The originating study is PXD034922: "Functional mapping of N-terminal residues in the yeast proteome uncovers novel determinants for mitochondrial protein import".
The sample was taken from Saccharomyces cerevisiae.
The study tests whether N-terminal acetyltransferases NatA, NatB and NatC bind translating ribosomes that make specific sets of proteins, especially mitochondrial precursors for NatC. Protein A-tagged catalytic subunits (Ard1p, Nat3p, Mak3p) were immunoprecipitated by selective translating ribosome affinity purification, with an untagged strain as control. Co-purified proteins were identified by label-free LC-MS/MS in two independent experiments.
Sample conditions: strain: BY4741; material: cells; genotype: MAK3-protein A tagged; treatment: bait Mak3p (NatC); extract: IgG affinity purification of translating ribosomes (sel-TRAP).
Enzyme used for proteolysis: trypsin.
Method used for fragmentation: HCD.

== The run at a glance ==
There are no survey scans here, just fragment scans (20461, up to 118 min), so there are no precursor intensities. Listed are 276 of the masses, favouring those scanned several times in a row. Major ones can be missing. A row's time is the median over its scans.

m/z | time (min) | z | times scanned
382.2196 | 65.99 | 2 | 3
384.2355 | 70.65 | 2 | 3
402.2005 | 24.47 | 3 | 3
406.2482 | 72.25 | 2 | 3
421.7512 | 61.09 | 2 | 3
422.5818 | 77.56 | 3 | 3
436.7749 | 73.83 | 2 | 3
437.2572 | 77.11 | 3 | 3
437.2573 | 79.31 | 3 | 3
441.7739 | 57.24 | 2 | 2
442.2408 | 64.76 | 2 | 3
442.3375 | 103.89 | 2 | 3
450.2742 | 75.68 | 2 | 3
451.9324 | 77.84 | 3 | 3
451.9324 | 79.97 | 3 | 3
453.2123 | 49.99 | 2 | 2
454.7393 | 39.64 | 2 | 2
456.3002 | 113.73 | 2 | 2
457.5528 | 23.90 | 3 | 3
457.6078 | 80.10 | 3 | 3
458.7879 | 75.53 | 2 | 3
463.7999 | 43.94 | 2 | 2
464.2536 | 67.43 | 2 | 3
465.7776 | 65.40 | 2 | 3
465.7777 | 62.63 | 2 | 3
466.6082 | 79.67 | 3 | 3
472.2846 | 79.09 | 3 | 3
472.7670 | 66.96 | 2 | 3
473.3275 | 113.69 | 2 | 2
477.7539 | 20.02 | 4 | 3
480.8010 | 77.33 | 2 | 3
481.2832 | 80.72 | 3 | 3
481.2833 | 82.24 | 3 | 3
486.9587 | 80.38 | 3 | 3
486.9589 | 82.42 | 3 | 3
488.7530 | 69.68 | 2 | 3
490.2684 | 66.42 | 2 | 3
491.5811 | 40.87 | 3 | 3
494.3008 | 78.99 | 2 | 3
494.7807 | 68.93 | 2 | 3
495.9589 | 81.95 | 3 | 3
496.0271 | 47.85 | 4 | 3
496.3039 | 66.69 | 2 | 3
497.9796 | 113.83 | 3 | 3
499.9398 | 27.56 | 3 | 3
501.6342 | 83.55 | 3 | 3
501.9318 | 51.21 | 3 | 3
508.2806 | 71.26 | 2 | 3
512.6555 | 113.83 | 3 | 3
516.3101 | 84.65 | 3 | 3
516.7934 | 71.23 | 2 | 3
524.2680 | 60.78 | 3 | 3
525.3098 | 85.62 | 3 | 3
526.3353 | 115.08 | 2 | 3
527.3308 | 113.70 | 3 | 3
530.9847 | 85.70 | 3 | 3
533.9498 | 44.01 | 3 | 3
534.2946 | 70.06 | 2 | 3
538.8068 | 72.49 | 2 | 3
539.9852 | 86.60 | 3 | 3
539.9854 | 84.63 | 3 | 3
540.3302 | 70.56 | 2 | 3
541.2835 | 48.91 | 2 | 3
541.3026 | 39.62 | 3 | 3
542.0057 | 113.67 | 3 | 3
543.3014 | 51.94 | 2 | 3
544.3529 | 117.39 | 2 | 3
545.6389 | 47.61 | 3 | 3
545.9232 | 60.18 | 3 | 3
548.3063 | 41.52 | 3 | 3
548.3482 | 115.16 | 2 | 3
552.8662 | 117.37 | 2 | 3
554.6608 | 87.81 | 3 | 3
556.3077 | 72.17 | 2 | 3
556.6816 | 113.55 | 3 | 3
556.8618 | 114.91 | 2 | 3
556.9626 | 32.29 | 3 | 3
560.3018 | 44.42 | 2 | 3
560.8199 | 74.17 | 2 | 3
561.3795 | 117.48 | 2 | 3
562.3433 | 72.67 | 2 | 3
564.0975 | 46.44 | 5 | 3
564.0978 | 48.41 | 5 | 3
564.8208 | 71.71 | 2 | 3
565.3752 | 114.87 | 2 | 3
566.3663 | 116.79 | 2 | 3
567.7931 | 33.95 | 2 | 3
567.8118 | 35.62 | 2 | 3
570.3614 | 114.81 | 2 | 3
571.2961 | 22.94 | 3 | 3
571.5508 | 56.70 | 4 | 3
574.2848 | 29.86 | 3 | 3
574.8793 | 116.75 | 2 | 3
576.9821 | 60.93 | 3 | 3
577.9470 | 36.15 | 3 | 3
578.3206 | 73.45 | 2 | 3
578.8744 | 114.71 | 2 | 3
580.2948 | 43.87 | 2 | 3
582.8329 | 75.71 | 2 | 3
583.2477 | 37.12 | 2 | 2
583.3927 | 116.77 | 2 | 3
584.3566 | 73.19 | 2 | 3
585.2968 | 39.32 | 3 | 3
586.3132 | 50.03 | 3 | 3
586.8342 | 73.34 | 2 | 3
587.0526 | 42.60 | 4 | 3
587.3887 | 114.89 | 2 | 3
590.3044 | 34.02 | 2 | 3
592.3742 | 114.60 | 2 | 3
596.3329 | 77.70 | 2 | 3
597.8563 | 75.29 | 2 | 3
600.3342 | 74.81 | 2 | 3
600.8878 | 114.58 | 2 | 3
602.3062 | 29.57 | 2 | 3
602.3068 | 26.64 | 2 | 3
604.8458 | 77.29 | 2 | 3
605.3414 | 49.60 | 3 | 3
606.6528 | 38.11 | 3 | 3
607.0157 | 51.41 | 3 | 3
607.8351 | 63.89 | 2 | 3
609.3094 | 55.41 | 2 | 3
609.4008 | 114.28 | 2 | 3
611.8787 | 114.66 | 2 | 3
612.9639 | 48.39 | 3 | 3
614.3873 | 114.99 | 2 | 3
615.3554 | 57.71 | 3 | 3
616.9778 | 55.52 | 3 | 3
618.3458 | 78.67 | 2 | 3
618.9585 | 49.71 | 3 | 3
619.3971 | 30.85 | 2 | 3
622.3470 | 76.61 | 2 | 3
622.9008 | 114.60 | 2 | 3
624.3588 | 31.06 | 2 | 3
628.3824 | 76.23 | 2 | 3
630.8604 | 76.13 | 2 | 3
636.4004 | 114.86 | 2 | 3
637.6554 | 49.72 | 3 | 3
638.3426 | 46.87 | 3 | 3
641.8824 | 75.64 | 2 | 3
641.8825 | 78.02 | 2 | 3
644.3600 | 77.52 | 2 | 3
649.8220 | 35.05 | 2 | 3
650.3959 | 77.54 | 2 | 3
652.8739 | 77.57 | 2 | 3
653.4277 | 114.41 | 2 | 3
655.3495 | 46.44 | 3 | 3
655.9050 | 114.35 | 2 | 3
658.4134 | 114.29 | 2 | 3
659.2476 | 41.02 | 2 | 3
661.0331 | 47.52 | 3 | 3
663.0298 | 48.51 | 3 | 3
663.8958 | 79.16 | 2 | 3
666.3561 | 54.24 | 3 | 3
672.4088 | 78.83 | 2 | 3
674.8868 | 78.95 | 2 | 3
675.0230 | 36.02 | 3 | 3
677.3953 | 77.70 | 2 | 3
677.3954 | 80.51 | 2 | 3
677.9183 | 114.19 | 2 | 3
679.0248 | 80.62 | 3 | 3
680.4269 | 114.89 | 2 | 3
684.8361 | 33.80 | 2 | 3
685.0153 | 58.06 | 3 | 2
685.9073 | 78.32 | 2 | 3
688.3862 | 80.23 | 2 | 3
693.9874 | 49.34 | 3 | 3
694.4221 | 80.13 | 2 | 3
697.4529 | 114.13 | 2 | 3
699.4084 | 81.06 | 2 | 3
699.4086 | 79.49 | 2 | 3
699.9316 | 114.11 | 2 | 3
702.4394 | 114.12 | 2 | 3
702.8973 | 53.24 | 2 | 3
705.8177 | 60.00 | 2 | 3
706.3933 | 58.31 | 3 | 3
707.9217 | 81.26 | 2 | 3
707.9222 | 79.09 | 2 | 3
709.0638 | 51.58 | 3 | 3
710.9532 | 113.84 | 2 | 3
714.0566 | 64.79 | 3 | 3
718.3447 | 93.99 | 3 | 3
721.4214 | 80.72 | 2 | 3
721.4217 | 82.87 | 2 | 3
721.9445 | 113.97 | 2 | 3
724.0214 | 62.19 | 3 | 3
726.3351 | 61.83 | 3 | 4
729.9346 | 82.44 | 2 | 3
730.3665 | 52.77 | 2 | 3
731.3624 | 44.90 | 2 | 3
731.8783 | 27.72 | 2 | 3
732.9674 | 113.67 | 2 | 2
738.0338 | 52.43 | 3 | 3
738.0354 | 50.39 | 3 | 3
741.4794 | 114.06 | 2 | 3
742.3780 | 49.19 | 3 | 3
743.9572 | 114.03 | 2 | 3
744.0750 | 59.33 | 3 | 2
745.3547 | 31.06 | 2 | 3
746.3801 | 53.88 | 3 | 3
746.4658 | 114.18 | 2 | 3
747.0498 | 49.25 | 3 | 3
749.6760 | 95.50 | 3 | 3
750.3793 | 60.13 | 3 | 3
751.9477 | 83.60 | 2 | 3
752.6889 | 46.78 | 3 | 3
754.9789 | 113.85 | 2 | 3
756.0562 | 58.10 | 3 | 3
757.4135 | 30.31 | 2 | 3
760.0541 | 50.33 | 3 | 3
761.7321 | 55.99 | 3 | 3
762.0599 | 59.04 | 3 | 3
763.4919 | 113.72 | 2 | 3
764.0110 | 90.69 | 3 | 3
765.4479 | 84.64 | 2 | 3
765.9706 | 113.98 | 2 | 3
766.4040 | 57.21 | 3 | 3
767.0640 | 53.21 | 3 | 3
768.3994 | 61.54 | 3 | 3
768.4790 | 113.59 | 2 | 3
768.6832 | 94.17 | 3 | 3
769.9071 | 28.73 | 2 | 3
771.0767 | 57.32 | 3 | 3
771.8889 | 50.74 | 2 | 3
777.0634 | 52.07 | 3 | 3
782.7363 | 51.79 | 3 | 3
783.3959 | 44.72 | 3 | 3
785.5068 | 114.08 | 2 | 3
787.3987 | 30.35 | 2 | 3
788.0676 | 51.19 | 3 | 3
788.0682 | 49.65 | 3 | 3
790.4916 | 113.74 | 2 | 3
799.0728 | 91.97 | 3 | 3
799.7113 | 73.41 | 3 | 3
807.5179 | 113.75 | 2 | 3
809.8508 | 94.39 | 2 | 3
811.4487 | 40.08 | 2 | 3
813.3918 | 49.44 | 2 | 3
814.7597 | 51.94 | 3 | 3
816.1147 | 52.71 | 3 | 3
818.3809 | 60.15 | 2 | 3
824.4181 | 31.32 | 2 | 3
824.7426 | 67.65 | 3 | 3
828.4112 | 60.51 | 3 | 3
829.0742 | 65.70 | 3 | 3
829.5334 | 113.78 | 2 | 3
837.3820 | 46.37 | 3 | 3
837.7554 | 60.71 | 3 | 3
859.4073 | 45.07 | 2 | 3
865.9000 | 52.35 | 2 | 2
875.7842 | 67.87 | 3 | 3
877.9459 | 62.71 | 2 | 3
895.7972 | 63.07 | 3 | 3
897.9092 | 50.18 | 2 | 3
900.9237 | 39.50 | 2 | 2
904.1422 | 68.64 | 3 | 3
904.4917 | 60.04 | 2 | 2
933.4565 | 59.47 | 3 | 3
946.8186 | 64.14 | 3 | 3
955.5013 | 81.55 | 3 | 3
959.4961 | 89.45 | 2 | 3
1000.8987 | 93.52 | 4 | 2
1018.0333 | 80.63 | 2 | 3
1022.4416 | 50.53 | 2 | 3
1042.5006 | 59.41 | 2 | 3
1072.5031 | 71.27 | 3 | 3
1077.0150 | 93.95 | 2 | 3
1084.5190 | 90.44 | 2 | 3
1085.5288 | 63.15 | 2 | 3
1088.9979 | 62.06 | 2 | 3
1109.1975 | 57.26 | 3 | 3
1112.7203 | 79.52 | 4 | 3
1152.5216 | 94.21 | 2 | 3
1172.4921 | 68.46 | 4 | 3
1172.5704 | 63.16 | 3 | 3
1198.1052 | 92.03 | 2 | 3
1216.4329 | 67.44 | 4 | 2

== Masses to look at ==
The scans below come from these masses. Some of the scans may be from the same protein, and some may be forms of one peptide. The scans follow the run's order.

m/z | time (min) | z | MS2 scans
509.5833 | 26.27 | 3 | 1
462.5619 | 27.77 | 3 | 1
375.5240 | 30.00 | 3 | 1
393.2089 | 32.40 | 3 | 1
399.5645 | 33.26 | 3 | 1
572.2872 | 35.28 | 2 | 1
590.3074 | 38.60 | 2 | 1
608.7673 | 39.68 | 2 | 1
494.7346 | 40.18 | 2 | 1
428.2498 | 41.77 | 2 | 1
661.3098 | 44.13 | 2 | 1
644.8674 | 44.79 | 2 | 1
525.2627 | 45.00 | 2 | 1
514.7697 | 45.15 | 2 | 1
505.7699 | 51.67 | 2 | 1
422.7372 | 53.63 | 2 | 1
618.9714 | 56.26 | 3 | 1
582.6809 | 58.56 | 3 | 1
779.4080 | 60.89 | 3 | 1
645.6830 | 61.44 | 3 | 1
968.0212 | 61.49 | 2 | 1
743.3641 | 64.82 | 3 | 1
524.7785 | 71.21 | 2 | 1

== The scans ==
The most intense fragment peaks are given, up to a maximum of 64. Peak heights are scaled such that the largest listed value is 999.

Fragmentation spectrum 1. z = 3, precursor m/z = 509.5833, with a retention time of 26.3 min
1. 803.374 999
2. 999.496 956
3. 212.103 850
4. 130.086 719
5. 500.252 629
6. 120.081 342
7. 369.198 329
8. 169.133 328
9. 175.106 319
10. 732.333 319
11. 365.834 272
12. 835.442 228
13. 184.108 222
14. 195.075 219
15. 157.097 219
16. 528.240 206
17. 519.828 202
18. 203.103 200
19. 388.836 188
Rank 1: TTNPNPVASFEGHR
Confidence: good, 90%
Runners-up: none in contention
Source protein: Target of rapamycin complex subunit LST8 (LST8, P41318)
Labelled peaks: 120.081 -> imm F | 175.106 -> a2 | 184.108 -> internal NP-CO | 203.103 -> b2 | 212.103 -> internal NP | 369.198 -> y3 | 500.252 -> y9^2 | 528.240 -> b5 | 732.333 -> y6 | 803.374 -> y7 | 999.496 -> y9

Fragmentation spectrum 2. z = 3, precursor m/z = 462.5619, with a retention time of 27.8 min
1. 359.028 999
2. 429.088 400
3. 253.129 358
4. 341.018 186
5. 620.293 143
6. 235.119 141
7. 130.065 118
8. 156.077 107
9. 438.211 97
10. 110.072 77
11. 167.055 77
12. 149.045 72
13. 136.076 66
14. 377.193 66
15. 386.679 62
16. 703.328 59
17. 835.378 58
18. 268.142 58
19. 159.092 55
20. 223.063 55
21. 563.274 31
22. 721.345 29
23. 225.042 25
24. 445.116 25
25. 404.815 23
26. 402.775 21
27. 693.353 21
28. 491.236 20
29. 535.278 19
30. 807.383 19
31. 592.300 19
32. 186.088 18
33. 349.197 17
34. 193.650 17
Rank 1: RGYWGTNLGQPH
Confidence: firm, 99%
Runners-up: none in contention
Source protein: Small ribosomal subunit protein uS5 (RPS2, P25443)
Labelled peaks: 110.072 -> imm H | 136.076 -> imm Y | 156.077 -> y1 | 159.092 -> imm W | 235.119 -> y2-H2O | 253.129 -> y2 | 349.197 -> a3 | 377.193 -> b3 | 438.211 -> y4 | 535.278 -> a4 | 563.274 -> b4 | 592.300 -> a5 | 620.293 -> b5 | 703.328 -> b6-H2O | 721.345 -> b6 | 835.378 -> b7

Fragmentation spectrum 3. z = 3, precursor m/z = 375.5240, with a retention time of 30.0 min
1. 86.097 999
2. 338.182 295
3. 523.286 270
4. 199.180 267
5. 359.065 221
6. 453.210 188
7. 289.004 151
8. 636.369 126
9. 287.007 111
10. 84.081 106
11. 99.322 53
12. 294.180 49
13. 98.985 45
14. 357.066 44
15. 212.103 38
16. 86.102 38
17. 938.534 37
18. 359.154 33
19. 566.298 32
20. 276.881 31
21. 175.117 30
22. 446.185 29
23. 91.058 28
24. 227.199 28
Rank 1: DKDSLLDYR
Confidence: firm, 99%
Runners-up: none in contention
Source protein: General negative regulator of transcription subunit 3 (NOT3, P06102)
Labelled peaks: 84.081 -> imm K-NH3 | 86.097 -> imm L/I | 175.117 -> y1 | 338.182 -> y2 | 359.154 -> b3 | 446.185 -> b4 | 453.210 -> y3 | 566.298 -> y4

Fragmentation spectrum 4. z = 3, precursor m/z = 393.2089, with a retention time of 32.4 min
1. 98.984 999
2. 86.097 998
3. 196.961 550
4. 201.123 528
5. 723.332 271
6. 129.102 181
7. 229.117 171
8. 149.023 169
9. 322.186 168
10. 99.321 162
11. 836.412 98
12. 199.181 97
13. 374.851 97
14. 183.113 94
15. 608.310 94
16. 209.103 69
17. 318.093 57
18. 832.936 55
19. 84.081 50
Rank 1: LDLLDSDMKK
Confidence: good, 90%
Runners-up: none in contention
Source protein: Antiviral protein SKI8 (SKI8, Q02793)
Labelled peaks: 84.081 -> imm K-NH3 | 86.097 -> imm L/I | 129.102 -> y1-H2O | 201.123 -> a2 | 229.117 -> b2 | 318.093 -> internal DSD | 608.310 -> y5 | 723.332 -> y6 | 836.412 -> y7

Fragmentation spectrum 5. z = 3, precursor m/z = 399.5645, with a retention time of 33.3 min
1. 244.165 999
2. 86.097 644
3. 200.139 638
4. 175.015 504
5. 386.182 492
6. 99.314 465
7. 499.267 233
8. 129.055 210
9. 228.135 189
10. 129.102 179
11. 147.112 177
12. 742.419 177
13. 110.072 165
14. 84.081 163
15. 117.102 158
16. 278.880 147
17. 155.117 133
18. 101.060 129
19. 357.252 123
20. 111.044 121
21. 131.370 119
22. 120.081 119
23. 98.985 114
Rank 1: VQNITFHIPK
Confidence: firm, 99%
Runners-up: none in contention
Source protein: DNA polymerase epsilon catalytic subunit A (POL2, P21951)
Labelled peaks: 84.081 -> imm K-NH3 | 86.097 -> imm L/I | 110.072 -> imm H | 120.081 -> imm F | 129.102 -> y1-H2O | 147.112 -> y1 | 200.139 -> a2 | 228.135 -> b2 | 244.165 -> y2 | 357.252 -> y3 | 386.182 -> internal TFH | 499.267 -> internal ITFH | 742.419 -> y6

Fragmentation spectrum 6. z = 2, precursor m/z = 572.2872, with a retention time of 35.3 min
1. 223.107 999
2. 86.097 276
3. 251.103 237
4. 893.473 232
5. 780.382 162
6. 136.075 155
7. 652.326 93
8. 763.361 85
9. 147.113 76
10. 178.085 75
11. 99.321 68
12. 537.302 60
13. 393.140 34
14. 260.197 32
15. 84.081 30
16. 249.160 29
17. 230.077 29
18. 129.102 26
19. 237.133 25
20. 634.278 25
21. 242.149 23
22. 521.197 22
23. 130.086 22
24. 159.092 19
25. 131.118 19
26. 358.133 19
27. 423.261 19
Rank 1: SYLQDNYLK
Confidence: firm, 99%
Runners-up: none in contention
Source protein: U3 small nucleolar RNA-associated protein 6 (UTP6, Q02354)
Labelled peaks: 84.081 -> imm K-NH3 | 86.097 -> imm L/I | 129.102 -> y1-H2O | 130.086 -> y1-NH3 | 136.075 -> imm Y | 147.113 -> y1 | 223.107 -> a2 | 230.077 -> internal DN | 242.149 -> internal LQ | 251.103 -> b2 | 260.197 -> y2 | 358.133 -> internal QDN | 393.140 -> internal DNY | 423.261 -> y3 | 521.197 -> internal QDNY | 537.302 -> y4 | 652.326 -> y5 | 763.361 -> y6-NH3 | 780.382 -> y6 | 893.473 -> y7

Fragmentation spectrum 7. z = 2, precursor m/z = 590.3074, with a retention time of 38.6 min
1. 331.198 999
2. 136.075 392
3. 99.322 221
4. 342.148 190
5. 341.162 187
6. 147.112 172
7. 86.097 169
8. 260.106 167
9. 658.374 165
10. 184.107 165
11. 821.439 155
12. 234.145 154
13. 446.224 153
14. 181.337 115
Rank 1: QMVYIVDPSK
Confidence: firm, 99%
Runners-up: none in contention
Source protein: U3 small nucleolar RNA-associated protein 9 (UTP9, P38882)
Labelled peaks: 86.097 -> imm L/I | 136.075 -> imm Y | 147.112 -> y1 | 234.145 -> y2 | 260.106 -> b2 | 331.198 -> y3 | 341.162 -> b3-H2O | 342.148 -> b3-NH3 | 446.224 -> y4 | 658.374 -> y6 | 821.439 -> y7

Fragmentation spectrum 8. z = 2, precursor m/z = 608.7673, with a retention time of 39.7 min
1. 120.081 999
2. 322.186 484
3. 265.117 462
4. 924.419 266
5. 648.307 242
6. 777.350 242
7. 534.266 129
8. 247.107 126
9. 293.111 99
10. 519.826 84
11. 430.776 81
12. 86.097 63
Rank 1: EYFENPDFR
Confidence: firm, 99%
Runners-up: none in contention
Source protein: Elongator complex protein 3 (ELP3, Q02908)
Labelled peaks: 120.081 -> imm F | 265.117 -> a2 | 293.111 -> b2 | 322.186 -> y2 | 534.266 -> y4 | 648.307 -> y5 | 777.350 -> y6 | 924.419 -> y7

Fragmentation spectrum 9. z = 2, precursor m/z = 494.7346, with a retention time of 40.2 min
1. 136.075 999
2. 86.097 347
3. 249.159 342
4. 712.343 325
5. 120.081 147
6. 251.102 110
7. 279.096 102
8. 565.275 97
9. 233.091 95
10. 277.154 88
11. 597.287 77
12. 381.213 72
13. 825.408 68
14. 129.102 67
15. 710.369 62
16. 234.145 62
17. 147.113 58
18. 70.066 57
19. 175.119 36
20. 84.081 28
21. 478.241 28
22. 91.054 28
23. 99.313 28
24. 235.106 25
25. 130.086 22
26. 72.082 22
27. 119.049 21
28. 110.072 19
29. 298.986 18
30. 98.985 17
Rank 1: YDITDFSK
Confidence: firm, 99%
Runners-up: none in contention
Source protein: Ribosomal RNA-processing protein 9 (RRP9, Q06506)
Labelled peaks: 84.081 -> imm K-NH3 | 86.097 -> imm L/I | 120.081 -> imm F | 129.102 -> y1-H2O | 130.086 -> y1-NH3 | 136.075 -> imm Y | 147.113 -> y1 | 234.145 -> y2 | 235.106 -> internal FS | 251.102 -> a2 | 279.096 -> b2 | 381.213 -> y3 | 597.287 -> y5 | 710.369 -> y6

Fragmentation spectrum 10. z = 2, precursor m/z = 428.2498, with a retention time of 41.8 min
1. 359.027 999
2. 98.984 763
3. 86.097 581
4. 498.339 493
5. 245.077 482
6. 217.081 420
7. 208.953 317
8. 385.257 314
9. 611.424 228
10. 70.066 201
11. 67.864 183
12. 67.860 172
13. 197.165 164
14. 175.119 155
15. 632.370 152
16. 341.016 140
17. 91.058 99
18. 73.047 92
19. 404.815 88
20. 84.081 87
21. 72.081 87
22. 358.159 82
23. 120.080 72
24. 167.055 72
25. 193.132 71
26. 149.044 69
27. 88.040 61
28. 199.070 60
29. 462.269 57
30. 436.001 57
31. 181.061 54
Rank 1: DEILPLR
Confidence: firm, 98%
Runners-up: none in contention
Source protein: Mediator of RNA polymerase II transcription subunit 3 (PGD1, P40356)
Labelled peaks: 70.066 -> imm P | 86.097 -> imm L/I | 88.040 -> a1 | 175.119 -> y1 | 217.081 -> a2 | 245.077 -> b2 | 358.159 -> b3 | 385.257 -> y3 | 498.339 -> y4 | 611.424 -> y5

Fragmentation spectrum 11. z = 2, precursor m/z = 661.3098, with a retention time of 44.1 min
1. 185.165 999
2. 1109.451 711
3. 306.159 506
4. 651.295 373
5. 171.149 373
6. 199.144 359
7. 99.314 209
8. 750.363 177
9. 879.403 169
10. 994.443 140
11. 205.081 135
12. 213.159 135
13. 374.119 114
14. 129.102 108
Rank 1: IVDDEVVMDMR
Confidence: firm, 99%
Runners-up: none in contention
Source protein: ATP-dependent DNA helicase RRM3 (RRM3, P38766)
Labelled peaks: 171.149 -> internal VV-CO | 185.165 -> a2 | 199.144 -> internal VV | 213.159 -> b2 | 306.159 -> y2 | 651.295 -> y5 | 750.363 -> y6 | 879.403 -> y7 | 1109.451 -> y9

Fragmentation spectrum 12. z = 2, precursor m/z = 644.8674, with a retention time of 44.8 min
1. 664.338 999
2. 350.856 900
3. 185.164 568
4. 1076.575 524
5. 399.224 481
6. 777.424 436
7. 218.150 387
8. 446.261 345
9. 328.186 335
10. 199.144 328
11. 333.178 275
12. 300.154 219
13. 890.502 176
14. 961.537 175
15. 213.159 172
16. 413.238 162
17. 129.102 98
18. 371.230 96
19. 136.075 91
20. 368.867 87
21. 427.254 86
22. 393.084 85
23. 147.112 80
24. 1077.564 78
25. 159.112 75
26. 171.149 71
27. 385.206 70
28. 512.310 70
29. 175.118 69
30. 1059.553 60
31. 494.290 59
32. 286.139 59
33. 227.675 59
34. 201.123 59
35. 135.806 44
Rank 1: IVDAIIPYTQR
Confidence: firm, 99%
Runners-up: none in contention
Source protein: U3 small nucleolar RNA-associated protein 13 (UTP13, Q05946)
Labelled peaks: 136.075 -> imm Y | 175.118 -> y1 | 185.164 -> a2 | 213.159 -> b2 | 286.139 -> internal VDA | 300.154 -> internal DAI | 328.186 -> b3 | 371.230 -> a4 | 399.224 -> b4 | 413.238 -> internal DAII | 494.290 -> b5-H2O | 512.310 -> b5 | 664.338 -> y5 | 777.424 -> y6 | 890.502 -> y7 | 961.537 -> y8 | 1059.553 -> y9-NH3 | 1076.575 -> y9

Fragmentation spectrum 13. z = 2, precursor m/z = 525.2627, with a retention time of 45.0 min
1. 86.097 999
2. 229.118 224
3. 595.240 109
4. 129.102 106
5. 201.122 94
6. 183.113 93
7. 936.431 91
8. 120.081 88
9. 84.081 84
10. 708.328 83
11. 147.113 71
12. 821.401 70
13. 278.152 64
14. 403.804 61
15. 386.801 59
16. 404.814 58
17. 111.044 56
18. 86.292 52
Against scan 4, this peptide measures about 128.09 Da lighter. Recurring here: that scan's b2. Shifted by that mass: that scan's y6 to 595.240 (y5 here), y7 to 708.328 (y6 here).
Rank 1: LDLLDSDMK
Confidence: firm, 99%
Runners-up: none in contention
Source protein: Antiviral protein SKI8 (SKI8, Q02793)
Labelled peaks: 84.081 -> imm K-NH3 | 86.097 -> imm L/I | 129.102 -> y1-H2O | 147.113 -> y1 | 201.122 -> a2 | 229.118 -> b2 | 278.152 -> y2 | 595.240 -> y5 | 708.328 -> y6 | 821.401 -> y7 | 936.431 -> y8

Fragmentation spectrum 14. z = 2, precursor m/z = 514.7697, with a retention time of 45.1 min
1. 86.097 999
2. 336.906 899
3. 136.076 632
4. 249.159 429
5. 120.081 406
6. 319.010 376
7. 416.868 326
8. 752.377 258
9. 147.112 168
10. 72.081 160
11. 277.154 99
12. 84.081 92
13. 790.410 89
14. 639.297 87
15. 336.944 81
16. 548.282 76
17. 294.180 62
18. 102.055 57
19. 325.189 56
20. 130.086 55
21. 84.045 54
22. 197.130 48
Rank 1: LYLTDEFK
Confidence: firm, 98%
Runners-up: none in contention
Source protein: Protein CFT1 (CFT1, Q06632)
Labelled peaks: 84.045 -> imm E-H2O | 84.081 -> imm K-NH3 | 86.097 -> imm L/I | 102.055 -> imm E | 120.081 -> imm F | 130.086 -> y1-NH3 | 136.076 -> imm Y | 147.112 -> y1 | 249.159 -> a2 | 277.154 -> b2 | 294.180 -> y2 | 639.297 -> y5 | 752.377 -> y6

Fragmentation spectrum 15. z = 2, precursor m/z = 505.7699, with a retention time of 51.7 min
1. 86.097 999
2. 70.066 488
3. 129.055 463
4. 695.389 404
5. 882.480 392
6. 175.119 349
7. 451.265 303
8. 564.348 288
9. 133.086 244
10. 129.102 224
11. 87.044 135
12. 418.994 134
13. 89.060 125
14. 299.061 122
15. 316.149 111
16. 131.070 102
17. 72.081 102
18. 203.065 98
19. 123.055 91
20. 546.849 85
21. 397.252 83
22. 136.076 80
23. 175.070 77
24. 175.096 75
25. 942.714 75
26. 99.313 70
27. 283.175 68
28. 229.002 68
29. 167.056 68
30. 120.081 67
Rank 1: SDLMLYLR
Confidence: firm, 99%
Runners-up: none in contention
Source protein: Inner kinetochore subunit MHF1 (MHF1, Q3E835)
Labelled peaks: 86.097 -> imm L/I | 136.076 -> imm Y | 175.070 -> a2 | 175.119 -> y1 | 203.065 -> b2 | 316.149 -> b3 | 451.265 -> y3 | 564.348 -> y4 | 695.389 -> y5

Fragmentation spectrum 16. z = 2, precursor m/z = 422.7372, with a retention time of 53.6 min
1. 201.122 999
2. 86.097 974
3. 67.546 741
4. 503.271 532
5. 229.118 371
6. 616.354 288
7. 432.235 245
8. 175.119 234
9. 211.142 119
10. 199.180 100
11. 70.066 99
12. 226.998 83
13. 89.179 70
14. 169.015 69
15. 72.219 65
Rank 1: DLLAAWR
Confidence: firm, 98%
Runners-up: none in contention
Source protein: ATP-dependent DNA helicase RRM3 (RRM3, P38766)
Labelled peaks: 86.097 -> imm L/I | 175.119 -> y1 | 201.122 -> a2 | 229.118 -> b2 | 432.235 -> y3 | 503.271 -> y4 | 616.354 -> y5

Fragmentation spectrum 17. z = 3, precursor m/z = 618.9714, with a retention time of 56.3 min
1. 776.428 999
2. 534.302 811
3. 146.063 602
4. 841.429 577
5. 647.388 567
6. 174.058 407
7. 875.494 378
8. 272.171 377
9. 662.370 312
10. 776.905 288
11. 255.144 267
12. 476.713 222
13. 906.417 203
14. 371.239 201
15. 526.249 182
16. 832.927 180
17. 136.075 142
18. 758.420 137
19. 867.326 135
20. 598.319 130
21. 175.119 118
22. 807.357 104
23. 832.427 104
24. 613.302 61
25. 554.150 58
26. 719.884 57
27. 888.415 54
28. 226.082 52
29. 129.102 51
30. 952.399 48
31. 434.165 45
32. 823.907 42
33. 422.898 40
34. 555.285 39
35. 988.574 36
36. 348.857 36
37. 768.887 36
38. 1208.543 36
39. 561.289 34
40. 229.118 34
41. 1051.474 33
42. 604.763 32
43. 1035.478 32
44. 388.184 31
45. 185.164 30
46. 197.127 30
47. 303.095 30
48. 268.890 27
Rank 1: EIYKIVDDEVVMDMR
Confidence: tentative, 60%
Runners-up: none of these [tentative, 40%]
Source protein: ATP-dependent DNA helicase RRM3 (RRM3, P38766), if the peptide is right
Labelled peaks: 136.075 -> imm Y | 175.119 -> y1 | 388.184 -> b3-H2O | 534.302 -> b4 | 604.763 -> y10^2 | 613.302 -> precursor-NH3^3 | 647.388 -> b5 | 1208.543 -> y10

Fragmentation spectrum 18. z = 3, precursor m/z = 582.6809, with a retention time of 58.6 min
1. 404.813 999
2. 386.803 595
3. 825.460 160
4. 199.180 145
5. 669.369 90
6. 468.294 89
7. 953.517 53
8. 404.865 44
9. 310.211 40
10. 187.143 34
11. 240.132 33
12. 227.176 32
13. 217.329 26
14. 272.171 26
Rank 1: IITIPAALQGVSNPVPR
Confidence: good, 90%
Runners-up: none in contention
Source protein: DNA polymerase epsilon catalytic subunit A (POL2, P21951)
Labelled peaks: 199.180 -> a2 | 227.176 -> b2 | 240.132 -> internal PAA | 272.171 -> y2 | 310.211 -> b3-H2O | 468.294 -> y4 | 669.369 -> y6 | 825.460 -> y8 | 953.517 -> y9

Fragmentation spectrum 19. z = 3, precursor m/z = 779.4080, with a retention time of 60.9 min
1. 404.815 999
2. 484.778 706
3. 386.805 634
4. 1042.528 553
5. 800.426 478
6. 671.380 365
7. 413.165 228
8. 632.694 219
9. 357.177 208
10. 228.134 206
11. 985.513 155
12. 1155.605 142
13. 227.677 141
Rank 1: LNELPEADISVLGNAETNPALR
Confidence: good, 90%
Runners-up: none in contention
Source protein: U3 small nucleolar RNA-associated protein 6 (UTP6, Q02354)
Labelled peaks: 228.134 -> b2 | 357.177 -> b3 | 413.165 -> internal PEAD | 671.380 -> y6 | 800.426 -> y7 | 985.513 -> y9 | 1042.528 -> y10 | 1155.605 -> y11

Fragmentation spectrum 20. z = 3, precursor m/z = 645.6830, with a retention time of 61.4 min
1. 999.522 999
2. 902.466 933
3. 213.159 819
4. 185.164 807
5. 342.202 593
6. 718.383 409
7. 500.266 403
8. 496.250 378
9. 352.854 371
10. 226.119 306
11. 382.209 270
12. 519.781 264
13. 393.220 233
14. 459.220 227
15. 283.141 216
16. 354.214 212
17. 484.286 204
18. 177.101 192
Rank 1: LVEVPQGVNPPSPLDAFR
Confidence: good, 90%
Runners-up: none in contention
Source protein: General negative regulator of transcription subunit 3 (NOT3, P06102)
Labelled peaks: 185.164 -> a2 | 213.159 -> b2 | 226.119 -> internal PQ | 283.141 -> internal PQG | 342.202 -> b3 | 382.209 -> internal VPQG | 393.220 -> y3 | 496.250 -> internal PQGVN | 500.266 -> y9^2 | 718.383 -> y6 | 902.466 -> y8 | 999.522 -> y9

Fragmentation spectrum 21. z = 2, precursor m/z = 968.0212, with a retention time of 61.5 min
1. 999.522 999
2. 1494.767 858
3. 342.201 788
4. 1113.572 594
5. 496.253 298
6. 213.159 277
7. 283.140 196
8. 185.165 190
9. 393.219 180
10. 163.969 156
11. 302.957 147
The same neutral mass as scan 20, in a different charge state and at about the same time. Shared peaks include that scan's b2, b3, y3 and y9.
Rank 1: LVEVPQGVNPPSPLDAFR
Confidence: good, 90%
Runners-up: none in contention
Source protein: General negative regulator of transcription subunit 3 (NOT3, P06102)
Labelled peaks: 185.165 -> a2 | 213.159 -> b2 | 283.140 -> internal PQG | 342.201 -> b3 | 393.219 -> y3 | 496.253 -> internal PQGVN | 999.522 -> y9 | 1113.572 -> y10 | 1494.767 -> y14

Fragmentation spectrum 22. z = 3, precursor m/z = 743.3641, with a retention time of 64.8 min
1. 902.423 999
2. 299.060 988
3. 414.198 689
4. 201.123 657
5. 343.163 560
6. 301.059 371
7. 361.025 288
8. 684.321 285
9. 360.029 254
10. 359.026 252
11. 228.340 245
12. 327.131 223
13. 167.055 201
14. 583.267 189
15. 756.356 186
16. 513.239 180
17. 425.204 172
Rank 1: DINALSVSPNDSIFATASYDK
Confidence: good, 90%
Runners-up: none in contention
Source protein: U3 small nucleolar RNA-associated protein 13 (UTP13, Q05946)
Labelled peaks: 201.123 -> a2 | 327.131 -> internal PND | 343.163 -> b3 | 414.198 -> b4 | 425.204 -> y3 | 583.267 -> y5 | 684.321 -> y6 | 902.423 -> y8

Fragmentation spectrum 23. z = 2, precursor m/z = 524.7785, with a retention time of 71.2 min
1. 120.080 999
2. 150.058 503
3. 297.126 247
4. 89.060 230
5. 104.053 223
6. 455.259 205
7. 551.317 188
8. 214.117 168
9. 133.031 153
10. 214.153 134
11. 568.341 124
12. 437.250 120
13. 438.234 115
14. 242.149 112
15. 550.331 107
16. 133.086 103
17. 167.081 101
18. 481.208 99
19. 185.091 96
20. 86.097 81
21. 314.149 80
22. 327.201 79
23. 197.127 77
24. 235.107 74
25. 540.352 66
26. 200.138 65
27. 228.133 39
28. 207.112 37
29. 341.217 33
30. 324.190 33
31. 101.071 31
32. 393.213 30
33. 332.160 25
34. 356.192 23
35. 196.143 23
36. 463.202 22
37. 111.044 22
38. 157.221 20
Rank 1: QIVNIPSFM
Confidence: firm, 99%
Runners-up: none in contention
Source protein: Small ribosomal subunit protein uS4A (RPS9A, O13516) (or a close relative)
Labelled peaks: 86.097 -> imm L/I | 101.071 -> a1 | 104.053 -> imm M | 120.080 -> imm F | 150.058 -> y1 | 167.081 -> internal PS-H2O | 185.091 -> internal PS | 200.138 -> internal NI-CO | 207.112 -> internal SF-CO | 214.117 -> internal VN | 214.153 -> a2 | 228.133 -> internal NI | 235.107 -> internal SF | 242.149 -> b2 | 297.126 -> y2 | 314.149 -> internal PSF-H2O | 324.190 -> b3-NH3 | 327.201 -> internal IVN | 332.160 -> internal PSF | 341.217 -> b3 | 437.250 -> b4-H2O | 438.234 -> b4-NH3 | 455.259 -> b4 | 463.202 -> y4-H2O | 481.208 -> y4 | 540.352 -> a5 | 550.331 -> b5-H2O | 551.317 -> b5-NH3 | 568.341 -> b5

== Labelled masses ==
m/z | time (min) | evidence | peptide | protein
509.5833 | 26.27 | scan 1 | TTNPNPVASFEGHR | LST8
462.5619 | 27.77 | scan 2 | RGYWGTNLGQPH | RPS2
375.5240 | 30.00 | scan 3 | DKDSLLDYR | NOT3
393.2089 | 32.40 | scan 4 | LDLLDSDMKK | SKI8
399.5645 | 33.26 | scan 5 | VQNITFHIPK | POL2
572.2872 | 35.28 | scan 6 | SYLQDNYLK | UTP6
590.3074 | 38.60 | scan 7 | QMVYIVDPSK | UTP9
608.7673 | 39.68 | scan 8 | EYFENPDFR | ELP3
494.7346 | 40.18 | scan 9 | YDITDFSK | RRP9
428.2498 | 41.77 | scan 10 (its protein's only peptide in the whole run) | DEILPLR | PGD1 (rests on one peptide)
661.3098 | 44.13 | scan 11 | IVDDEVVMDMR | RRM3
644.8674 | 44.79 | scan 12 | IVDAIIPYTQR | UTP13
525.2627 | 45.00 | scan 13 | LDLLDSDMK | SKI8
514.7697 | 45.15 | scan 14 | LYLTDEFK | CFT1
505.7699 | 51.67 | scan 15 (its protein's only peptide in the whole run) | SDLMLYLR | MHF1 (rests on one peptide)
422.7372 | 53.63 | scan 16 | DLLAAWR | RRM3
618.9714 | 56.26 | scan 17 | EIYKIVDDEVVMDMR (uncertain) | RRM3, if the peptide is right
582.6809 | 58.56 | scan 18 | IITIPAALQGVSNPVPR | POL2
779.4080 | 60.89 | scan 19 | LNELPEADISVLGNAETNPALR | UTP6
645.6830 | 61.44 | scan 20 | LVEVPQGVNPPSPLDAFR | NOT3
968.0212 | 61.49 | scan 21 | LVEVPQGVNPPSPLDAFR | NOT3
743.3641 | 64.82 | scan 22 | DINALSVSPNDSIFATASYDK | UTP13
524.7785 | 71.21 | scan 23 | QIVNIPSFM | RPS9A (or a close relative)

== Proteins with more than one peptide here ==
- Scans 3, 20 and 21: 2 peptides of General negative regulator of transcription subunit 3 (NOT3, P06102). These scans cover residues 73-81 and 646-663 of its 836 residues.
- Scans 4 and 13: 2 peptides of Antiviral protein SKI8 (SKI8, Q02793). These scans cover residues 112-121 of its 397 residues.
- Scans 5 and 18: 2 peptides of DNA polymerase epsilon catalytic subunit A (POL2, P21951). These scans cover residues 1157-1173 and 1346-1355 of its 2222 residues.
- Scans 6 and 19: 2 peptides of U3 small nucleolar RNA-associated protein 6 (UTP6, Q02354). These scans cover residues 245-266 and 412-420 of its 440 residues.
- Scans 11 and 16: 2 peptides of ATP-dependent DNA helicase RRM3 (RRM3, P38766). These scans cover residues 323-329 and 552-562 of its 723 residues. Scan 17 may belong here too.
- Scans 12 and 22: 2 peptides of U3 small nucleolar RNA-associated protein 13 (UTP13, Q05946). These scans cover residues 493-513 and 781-791 of its 817 residues.